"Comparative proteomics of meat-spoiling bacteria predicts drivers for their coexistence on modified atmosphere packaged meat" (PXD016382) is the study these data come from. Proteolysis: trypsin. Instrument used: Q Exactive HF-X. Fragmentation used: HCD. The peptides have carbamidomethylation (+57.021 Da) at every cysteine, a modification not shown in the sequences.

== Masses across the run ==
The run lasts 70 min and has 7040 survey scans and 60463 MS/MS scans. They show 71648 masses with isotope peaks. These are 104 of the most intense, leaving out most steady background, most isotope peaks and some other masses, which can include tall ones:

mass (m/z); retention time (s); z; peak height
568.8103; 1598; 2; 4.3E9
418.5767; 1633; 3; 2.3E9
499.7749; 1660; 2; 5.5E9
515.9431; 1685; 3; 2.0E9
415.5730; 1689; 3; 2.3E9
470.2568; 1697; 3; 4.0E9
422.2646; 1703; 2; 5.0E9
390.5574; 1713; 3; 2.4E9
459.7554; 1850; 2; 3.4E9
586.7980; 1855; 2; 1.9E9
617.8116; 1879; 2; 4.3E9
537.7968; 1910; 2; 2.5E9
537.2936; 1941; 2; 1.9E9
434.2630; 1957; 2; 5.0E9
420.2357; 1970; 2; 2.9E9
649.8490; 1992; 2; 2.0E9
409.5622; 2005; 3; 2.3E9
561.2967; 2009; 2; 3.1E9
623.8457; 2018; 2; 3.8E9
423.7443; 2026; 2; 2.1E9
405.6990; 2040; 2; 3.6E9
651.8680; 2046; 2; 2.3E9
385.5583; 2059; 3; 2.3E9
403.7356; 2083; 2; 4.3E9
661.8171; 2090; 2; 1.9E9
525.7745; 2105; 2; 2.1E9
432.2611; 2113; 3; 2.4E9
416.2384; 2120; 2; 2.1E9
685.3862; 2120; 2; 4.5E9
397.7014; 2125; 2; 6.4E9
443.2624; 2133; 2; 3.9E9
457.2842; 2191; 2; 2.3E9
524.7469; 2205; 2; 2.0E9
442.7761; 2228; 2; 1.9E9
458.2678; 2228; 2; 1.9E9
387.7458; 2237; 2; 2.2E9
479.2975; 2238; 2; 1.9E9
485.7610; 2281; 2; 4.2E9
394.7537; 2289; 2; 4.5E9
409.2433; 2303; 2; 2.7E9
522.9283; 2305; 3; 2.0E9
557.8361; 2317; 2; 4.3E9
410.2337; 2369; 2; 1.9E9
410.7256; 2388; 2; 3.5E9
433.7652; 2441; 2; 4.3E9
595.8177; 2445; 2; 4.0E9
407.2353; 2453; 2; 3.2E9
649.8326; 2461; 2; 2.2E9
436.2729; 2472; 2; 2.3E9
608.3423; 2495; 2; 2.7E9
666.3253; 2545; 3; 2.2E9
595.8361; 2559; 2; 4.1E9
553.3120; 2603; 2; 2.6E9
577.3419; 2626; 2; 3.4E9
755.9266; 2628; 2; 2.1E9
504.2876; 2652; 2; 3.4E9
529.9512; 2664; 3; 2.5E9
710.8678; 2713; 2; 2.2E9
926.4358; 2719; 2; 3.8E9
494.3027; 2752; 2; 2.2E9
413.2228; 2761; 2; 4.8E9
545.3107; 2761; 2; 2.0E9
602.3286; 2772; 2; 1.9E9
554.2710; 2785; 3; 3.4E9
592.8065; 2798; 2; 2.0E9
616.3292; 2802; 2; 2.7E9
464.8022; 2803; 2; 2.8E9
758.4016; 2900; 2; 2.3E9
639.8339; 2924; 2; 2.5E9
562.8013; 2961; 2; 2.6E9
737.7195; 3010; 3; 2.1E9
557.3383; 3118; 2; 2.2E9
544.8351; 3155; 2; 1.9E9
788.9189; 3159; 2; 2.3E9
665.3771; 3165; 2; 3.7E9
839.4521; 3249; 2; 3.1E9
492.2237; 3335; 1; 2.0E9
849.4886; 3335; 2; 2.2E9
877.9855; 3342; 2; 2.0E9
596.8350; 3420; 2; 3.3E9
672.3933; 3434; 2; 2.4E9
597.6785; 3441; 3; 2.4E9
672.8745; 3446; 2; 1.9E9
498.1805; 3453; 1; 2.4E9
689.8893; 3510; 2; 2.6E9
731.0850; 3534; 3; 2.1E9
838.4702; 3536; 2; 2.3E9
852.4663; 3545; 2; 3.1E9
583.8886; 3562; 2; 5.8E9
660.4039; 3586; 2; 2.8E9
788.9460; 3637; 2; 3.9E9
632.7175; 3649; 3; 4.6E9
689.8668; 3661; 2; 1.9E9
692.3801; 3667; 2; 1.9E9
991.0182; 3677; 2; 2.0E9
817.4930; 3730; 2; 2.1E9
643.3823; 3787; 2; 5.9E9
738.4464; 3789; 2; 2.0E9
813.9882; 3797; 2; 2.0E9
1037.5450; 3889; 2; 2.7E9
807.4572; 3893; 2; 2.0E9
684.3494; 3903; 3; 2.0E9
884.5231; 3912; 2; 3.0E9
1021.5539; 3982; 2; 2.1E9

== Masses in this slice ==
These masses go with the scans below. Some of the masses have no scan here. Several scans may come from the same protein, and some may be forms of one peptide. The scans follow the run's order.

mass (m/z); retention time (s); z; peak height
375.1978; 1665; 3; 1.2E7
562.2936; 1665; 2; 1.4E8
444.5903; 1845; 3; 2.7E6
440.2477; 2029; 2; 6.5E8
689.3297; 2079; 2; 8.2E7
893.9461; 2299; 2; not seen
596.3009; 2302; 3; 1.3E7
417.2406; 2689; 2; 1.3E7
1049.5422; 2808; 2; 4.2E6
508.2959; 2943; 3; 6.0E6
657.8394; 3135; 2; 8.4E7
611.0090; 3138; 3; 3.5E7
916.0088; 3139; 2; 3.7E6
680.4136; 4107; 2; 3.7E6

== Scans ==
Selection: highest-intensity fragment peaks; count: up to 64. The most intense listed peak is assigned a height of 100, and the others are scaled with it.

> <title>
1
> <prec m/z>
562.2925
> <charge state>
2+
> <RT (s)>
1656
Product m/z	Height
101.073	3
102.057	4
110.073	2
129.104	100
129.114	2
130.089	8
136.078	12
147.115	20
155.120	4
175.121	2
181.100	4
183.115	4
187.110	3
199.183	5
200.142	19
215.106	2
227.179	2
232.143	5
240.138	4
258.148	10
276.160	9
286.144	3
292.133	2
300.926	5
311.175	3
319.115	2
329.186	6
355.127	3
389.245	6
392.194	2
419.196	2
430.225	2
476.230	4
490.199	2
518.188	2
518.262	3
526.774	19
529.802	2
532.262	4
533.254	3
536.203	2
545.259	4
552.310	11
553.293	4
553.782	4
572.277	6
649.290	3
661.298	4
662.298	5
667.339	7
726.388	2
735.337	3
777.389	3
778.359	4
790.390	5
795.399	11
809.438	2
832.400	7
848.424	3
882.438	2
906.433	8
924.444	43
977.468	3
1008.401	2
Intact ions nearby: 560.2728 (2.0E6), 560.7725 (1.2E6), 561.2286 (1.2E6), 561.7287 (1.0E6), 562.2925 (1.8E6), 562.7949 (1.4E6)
Candidates, best first:
#1 AKEQDYLEK - 0.99
Peak assignments:
y1 147.115
y2 276.160
y3 389.245
y4 552.310
y5 667.339
y6 795.399
y7 924.444
y8++ 526.774
b2 200.142
b3 329.186
b5 572.277
b6 735.337
b7 848.424
b8 977.468
y1-H2O 129.104
y1-NH3 130.089
y2-H2O 258.148
y6-H2O 777.389
y7-H2O 906.433
y8-NH3++ 518.262
b2-NH3 183.115
b3-H2O 311.175
parent-H2O++ 553.293
parent-NH3++ 553.782
int EQDY 536.203
imm(Q) 101.073
imm(E) 102.057
imm(Y) 136.078

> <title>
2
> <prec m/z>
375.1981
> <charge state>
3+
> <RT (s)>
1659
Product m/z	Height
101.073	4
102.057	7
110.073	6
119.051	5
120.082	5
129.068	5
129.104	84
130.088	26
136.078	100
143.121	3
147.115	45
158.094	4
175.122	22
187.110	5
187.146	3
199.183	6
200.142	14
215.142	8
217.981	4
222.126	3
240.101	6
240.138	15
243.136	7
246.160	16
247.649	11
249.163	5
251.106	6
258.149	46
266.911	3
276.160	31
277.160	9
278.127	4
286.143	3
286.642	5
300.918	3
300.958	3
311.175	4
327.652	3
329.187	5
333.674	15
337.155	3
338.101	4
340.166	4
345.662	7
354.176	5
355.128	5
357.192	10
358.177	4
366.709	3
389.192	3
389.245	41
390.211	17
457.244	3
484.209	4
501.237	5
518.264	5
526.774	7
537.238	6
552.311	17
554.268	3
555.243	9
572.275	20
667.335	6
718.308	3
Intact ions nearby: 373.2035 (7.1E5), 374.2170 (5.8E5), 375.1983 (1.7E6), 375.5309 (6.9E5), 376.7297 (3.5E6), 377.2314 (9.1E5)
The same neutral mass as scan 1, at another charge and at about the same time. Shared peaks include scan 1's b3, b5, y1, y2, y3, y4, y5 and y8++.
Candidates, best first:
#1 AKEQDYLEK - 0.99
Peak assignments:
y1 147.115
y2 276.160
y3 389.245
y4 552.311
y5 667.335
y8++ 526.774
b2 200.142
b3 329.187
b4 457.244
b5 572.275
b5++ 286.642
y1-H2O 129.104
y1-NH3 130.088
y2-H2O 258.149
y8-NH3++ 518.264
b3-H2O 311.175
b5-H2O 554.268
b5-NH3++ 278.127
int LE-CO 215.142
int LE 243.136
int YL-CO 249.163
int YL 277.160
int KEQD 501.237
imm(Q) 101.073
imm(E) 102.057
imm(Y) 136.078

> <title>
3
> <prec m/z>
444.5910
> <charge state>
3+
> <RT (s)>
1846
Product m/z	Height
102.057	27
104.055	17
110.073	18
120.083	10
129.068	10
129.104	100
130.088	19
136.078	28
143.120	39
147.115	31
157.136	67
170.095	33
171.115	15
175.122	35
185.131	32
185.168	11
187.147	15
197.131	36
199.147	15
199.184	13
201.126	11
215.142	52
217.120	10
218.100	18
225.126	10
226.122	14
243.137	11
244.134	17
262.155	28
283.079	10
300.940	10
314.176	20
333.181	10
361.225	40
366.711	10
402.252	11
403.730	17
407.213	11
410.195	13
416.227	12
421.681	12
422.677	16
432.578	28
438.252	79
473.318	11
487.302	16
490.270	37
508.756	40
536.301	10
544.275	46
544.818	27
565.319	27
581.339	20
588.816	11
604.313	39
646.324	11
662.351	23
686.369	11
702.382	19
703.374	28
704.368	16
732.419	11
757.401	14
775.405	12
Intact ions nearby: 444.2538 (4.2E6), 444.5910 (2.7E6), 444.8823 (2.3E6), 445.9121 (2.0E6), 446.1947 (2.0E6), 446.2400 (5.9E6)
Candidates, best first:
#1 ELDKLKNEVSR at M+1 - 0.99
Peak assignments:
y1 175.122
y2 262.155
y3 361.225
y4 490.270
y5 604.313
y6++ 366.711
y8++ 487.302
y9++ 544.818
b2 243.137
y9-NH3++ 536.301
b2-H2O 225.126
b5-H2O 581.339
a1 102.057
a2 215.142
parent-H2O+++ 438.252

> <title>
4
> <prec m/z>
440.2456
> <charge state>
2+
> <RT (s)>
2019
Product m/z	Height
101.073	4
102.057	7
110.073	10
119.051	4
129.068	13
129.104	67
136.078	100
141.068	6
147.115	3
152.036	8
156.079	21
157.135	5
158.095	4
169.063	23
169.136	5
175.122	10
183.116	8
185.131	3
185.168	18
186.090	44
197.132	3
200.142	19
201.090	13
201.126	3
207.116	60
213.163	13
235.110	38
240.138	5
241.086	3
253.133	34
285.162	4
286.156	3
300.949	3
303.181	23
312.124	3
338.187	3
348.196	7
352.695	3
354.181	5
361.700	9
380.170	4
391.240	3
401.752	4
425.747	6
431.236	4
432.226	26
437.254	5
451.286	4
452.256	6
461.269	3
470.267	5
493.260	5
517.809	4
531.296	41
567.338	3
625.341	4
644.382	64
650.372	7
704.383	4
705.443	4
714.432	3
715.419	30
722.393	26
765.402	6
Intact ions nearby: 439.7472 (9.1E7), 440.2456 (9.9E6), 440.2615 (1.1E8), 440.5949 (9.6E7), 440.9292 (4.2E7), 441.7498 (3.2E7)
Candidates, best first:
#1 YALVEQR at M+1 - 0.99
Peak assignments:
y1 175.122
y2 303.181
y3 432.226
y4 531.296
y5 644.382
y6 715.419
b2 235.110
b3 348.196
y1-NH3 158.095
y2-NH3 286.156
a2 207.116
parent-NH3++ 431.236
int AL-CO 157.135
int AL 185.131
int LV-CO 185.168
int LV 213.163
int LVEQ 470.267
imm(Q) 101.073
imm(E) 102.057
imm(Y) 136.078

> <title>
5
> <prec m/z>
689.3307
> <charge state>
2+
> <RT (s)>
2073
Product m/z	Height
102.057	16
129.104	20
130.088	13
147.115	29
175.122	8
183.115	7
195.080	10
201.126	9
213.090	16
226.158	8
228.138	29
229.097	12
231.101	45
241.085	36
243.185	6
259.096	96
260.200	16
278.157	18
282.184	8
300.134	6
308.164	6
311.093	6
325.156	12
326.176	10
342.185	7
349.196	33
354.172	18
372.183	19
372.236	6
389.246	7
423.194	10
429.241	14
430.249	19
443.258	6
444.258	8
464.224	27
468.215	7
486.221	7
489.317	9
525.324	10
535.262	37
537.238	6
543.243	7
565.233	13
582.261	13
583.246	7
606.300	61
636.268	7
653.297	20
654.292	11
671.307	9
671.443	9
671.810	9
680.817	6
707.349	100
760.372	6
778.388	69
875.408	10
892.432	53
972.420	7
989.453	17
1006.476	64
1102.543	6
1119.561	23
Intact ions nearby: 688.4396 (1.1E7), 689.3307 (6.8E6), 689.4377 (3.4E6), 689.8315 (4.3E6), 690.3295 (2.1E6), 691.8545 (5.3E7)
Candidates, best first:
#1 EELNNATAADAMK - 0.99
Peak assignments:
y1 147.115
y2 278.157
y3 349.196
y4 464.224
y5 535.262
y6 606.300
y7 707.349
y8 778.388
y9 892.432
y10 1006.476
y11 1119.561
b2 259.096
b3 372.183
b4 486.221
b6 671.307
y1-H2O 129.104
y1-NH3 130.088
y8-H2O 760.372
y9-NH3 875.408
y10-NH3 989.453
y11-NH3 1102.543
b2-H2O 241.085
b4-H2O 468.215
b5-H2O 582.261
b5-NH3 583.246
b6-H2O 653.297
a1 102.057
a2 231.101
parent-NH3++ 680.817
int LN 228.138
int NN 229.097
int NNA 300.134
int LNN 342.185

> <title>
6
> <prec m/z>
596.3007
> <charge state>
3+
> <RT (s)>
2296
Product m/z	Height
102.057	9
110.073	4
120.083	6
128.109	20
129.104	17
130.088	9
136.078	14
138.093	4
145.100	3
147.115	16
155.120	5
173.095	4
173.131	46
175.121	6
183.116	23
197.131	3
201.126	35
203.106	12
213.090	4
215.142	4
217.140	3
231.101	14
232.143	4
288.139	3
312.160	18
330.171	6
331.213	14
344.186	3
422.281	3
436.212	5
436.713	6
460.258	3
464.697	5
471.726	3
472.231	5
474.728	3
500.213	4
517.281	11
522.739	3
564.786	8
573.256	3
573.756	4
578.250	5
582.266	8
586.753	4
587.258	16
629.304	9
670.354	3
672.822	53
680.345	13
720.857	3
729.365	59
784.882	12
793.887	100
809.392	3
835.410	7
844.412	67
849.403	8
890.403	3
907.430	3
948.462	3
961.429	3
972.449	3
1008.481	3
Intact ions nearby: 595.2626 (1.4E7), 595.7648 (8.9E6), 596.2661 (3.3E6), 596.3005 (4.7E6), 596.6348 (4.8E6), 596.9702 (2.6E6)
Candidates, best first:
#1 VTELSERYEYGEVGR - 0.99
Peak assignments:
y1 175.121
y2 232.143
y3 331.213
y4 460.258
y5 517.281
y6 680.345
y7 809.392
y8 972.449
y9++ 564.786
y10++ 629.304
y11++ 672.822
y12++ 729.365
y13++ 793.887
y14++ 844.412
b2 201.126
b3 330.171
y12-NH3++ 720.857
y13-H2O++ 784.882
y14-H2O++ 835.410
b2-H2O 183.116
b3-H2O 312.160
a2 173.131
int TE-CO 203.106
int TE-H2O 213.090
int TE 231.101
int TEL 344.186
imm(E) 102.057
imm(Y) 136.078

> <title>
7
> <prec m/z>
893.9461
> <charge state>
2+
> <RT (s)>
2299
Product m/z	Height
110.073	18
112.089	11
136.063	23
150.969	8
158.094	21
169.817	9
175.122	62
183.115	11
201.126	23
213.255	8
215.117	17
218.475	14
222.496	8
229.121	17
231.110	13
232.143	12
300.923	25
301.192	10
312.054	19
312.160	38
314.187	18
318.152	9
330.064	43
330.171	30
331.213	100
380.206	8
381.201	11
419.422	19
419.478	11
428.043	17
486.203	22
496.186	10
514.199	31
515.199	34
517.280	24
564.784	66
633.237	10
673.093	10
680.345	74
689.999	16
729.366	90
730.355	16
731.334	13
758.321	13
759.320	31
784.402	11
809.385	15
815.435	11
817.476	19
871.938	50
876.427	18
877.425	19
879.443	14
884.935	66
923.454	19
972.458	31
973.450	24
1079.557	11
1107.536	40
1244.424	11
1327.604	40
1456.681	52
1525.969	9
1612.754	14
The same neutral mass as scan 6, at another charge and at about the same time. Recurring here: that scan's y2, y3, y5, y6, y7, y8, y9++ and y12++.
Candidates, best first:
#1 VTELSERYEYGEVGR - 0.99
Peak assignments:
y1 175.122
y2 232.143
y3 331.213
y5 517.280
y6 680.345
y7 809.385
y8 972.458
y9++ 564.784
y12++ 729.366
b2 201.126
b3 330.171
b7 815.435
b9 1107.536
b12 1456.681
b14 1612.754
y1-NH3 158.094
y2-NH3 215.117
y3-NH3 314.187
y11-NH3 1327.604
b2-H2O 183.115
b3-H2O 312.160
a9 1079.557
parent-H2O++ 884.935
int EV 229.121
imm(R-NH3) 112.089

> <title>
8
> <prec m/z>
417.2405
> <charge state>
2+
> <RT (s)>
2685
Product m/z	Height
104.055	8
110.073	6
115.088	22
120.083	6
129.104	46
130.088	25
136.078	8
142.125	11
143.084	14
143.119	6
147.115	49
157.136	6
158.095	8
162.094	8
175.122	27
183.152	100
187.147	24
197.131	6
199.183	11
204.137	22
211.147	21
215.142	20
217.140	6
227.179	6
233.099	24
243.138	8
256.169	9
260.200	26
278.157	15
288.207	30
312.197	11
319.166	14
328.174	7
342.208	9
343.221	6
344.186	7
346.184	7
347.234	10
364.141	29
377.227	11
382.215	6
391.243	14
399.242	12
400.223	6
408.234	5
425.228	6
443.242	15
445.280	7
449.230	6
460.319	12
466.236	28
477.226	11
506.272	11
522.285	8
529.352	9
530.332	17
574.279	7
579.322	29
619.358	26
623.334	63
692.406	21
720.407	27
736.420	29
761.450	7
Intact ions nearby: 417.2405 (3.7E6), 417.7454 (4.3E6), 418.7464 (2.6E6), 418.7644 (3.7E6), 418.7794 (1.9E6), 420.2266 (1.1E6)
Candidates, best first:
#1 PITMMIK - 0.99
Peak assignments:
y1 147.115
y2 260.200
y3 391.243
y4 522.285
y5 623.334
y6 736.420
b2 211.147
b3 312.197
b4 443.242
b5 574.279
y1-H2O 129.104
y1-NH3 130.088
b4-H2O 425.228
a2 183.152
parent-H2O++ 408.234
int ITM-H2O 328.174
int ITM 346.184
int TMM 364.141
int ITMM 477.226
imm(M) 104.055

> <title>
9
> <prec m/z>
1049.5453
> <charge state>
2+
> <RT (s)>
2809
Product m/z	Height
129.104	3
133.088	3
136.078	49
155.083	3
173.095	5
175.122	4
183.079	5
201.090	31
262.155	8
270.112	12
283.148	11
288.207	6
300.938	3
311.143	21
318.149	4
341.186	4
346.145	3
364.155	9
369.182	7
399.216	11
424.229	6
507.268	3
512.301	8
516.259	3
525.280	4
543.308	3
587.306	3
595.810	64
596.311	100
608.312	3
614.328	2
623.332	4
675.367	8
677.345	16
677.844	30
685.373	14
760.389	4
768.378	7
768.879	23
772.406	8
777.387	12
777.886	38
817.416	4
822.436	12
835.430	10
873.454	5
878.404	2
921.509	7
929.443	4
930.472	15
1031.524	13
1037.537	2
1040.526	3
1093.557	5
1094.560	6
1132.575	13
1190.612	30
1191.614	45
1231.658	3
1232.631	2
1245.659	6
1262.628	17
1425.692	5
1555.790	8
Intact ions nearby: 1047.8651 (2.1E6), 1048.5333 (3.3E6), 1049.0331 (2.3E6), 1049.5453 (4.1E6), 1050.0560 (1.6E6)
Candidates, best first:
#1 ADSLRYFLTTGTSPGQDLR - 0.99
Peak assignments:
y1 175.122
y2 288.207
y6 685.373
y7 772.406
y8 873.454
y9 930.472
y10 1031.524
y11 1132.575
y12 1245.659
y12++ 623.332
y14 1555.790
y12-H2O++ 614.328
b4-H2O 369.182
b5-H2O 525.280
b7-H2O 835.430
int YFL 424.229
imm(Y) 136.078

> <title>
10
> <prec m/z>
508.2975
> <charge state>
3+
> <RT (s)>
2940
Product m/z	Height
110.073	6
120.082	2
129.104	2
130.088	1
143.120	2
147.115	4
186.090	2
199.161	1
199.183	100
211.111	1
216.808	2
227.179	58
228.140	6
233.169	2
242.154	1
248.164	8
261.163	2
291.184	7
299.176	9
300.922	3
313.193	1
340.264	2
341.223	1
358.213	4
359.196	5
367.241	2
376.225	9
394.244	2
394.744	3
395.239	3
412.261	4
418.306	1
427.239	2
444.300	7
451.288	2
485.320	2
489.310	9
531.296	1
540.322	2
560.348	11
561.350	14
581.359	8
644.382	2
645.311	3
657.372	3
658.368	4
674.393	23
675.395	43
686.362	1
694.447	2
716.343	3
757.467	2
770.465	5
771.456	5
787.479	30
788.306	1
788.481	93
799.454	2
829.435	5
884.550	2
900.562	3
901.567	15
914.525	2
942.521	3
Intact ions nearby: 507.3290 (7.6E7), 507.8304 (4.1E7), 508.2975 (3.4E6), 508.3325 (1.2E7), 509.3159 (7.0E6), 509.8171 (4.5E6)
Candidates, best first:
#1 RPFEDALIHGLVR - 0.90
Peak assignments:
y4 444.300
y5 581.359
y5++ 291.184
y6 694.447
b5 645.311
b6 716.343
b7 829.435
b8 942.521
b9-H2O++ 531.296
a8 914.525
imm(H) 110.073
imm(F) 120.082

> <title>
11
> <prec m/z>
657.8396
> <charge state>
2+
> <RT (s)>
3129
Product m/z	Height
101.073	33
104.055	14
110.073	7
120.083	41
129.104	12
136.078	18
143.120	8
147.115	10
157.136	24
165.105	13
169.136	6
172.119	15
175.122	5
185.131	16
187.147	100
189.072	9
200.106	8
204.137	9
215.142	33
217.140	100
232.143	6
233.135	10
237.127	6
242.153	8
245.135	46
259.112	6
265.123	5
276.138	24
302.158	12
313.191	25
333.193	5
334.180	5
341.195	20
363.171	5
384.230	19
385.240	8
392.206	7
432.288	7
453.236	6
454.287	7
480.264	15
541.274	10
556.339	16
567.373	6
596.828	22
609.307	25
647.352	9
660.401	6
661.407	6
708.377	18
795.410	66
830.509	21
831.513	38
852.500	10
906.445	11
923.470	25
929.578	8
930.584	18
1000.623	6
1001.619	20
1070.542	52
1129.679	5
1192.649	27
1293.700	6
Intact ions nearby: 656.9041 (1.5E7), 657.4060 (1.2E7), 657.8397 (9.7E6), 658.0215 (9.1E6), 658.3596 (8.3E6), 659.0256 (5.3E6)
Candidates, best first:
#1 MIFQSVEFTGR - 0.99
Peak assignments:
y1 175.122
y2 232.143
y3 333.193
y4 480.264
y5 609.307
y6 708.377
y7 795.410
y8 923.470
y9 1070.542
b2 245.135
b3 392.206
y8-NH3 906.445
y8-H2O++ 453.236
a2 217.140
int FQS 363.171
imm(Q) 101.073
imm(M) 104.055
imm(F) 120.083
Probably co-isolated: ALQAVGLEVTAIK, charge 2, m/z 656.91; its peaks: y1 147.115, b2 185.131, b3 313.191, b4 384.230, y4 432.288, y6 660.401, y8 830.509, y9 929.578, y10 1000.623

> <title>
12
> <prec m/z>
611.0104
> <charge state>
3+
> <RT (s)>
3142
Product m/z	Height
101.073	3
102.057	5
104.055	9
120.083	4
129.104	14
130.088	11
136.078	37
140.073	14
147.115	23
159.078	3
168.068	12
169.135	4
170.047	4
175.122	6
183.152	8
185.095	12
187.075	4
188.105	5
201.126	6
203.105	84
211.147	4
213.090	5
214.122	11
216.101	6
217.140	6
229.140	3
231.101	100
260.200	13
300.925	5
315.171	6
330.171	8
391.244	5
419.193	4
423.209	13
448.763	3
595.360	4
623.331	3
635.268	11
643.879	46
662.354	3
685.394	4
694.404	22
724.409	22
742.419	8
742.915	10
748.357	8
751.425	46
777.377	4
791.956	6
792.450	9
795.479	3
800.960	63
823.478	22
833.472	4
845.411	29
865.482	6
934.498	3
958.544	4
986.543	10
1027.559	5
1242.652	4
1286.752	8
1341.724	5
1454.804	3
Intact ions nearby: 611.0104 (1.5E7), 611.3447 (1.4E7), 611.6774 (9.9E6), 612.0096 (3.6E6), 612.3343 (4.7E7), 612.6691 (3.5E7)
Compared with scan 8, the neutral mass is about 997.54 Da heavier. Shared peaks include that scan's y1, y2, y3 and y5.
Candidates, best first:
#1 TEVNTPLSRPITMMIK - 0.99
Peak assignments:
y1 147.115
y2 260.200
y3 391.244
y5 623.331
y7 833.472
y11 1286.752
y11++ 643.879
y12++ 694.404
y13++ 751.425
y14++ 800.960
y15++ 865.482
b2 231.101
b3 330.171
y1-H2O 129.104
y1-NH3 130.088
y12-H2O++ 685.394
y13-H2O++ 742.419
y13-NH3++ 742.915
y14-H2O++ 791.956
y14-NH3++ 792.450
b2-H2O 213.090
a2 203.105
int PL-CO 183.152
int NT-CO 188.105
int LS 201.126
int PL 211.147
int VN 214.122
int NT 216.101
int VNT 315.171
imm(E) 102.057
imm(M) 104.055

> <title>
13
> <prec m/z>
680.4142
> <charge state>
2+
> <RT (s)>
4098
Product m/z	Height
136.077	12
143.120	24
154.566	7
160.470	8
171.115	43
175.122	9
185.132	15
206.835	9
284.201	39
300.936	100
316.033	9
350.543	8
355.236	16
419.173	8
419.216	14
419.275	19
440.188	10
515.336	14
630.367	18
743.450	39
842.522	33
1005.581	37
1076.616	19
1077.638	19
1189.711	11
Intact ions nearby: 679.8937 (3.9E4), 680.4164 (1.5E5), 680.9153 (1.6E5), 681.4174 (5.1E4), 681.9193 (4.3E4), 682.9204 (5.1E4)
Candidates, best first:
#1 AVLAYVLDNILR - 0.99
Peak assignments:
y1 175.122
y4 515.336
y5 630.367
y6 743.450
y7 842.522
y8 1005.581
y9 1076.616
y10 1189.711
b2 171.115
b3 284.201
b4 355.236
a2 143.120
int LA 185.132
imm(Y) 136.077

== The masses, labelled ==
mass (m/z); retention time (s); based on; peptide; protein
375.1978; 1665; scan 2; AKEQDYLEK; valS
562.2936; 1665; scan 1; AKEQDYLEK; valS
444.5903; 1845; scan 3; ELDKLKNEVSR at M+1; valS
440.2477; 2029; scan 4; YALVEQR at M+1; valS
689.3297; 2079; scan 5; EELNNATAADAMK; valS
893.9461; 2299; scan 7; VTELSERYEYGEVGR; valS
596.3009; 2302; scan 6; VTELSERYEYGEVGR; valS
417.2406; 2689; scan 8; PITMMIK; valS
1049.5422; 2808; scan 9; ADSLRYFLTTGTSPGQDLR; valS
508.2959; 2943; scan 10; RPFEDALIHGLVR; valS
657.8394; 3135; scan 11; MIFQSVEFTGR; valS
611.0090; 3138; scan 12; TEVNTPLSRPITMMIK; valS
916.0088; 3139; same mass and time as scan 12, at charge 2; TEVNTPLSRPITMMIK; valS
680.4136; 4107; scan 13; AVLAYVLDNILR; valS

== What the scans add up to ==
- Scans 1, 2, 3, 4, 5, 6, 7, 8, 9, 10, 11, 12 and 13: 11 peptides of Valine--tRNA ligase (valS, A0A291C1F8). These scans cover residues 494-517, 543-561, 620-634, 669-680, 714-726, 740-755, 823-833 and 857-872 of its 879 residues.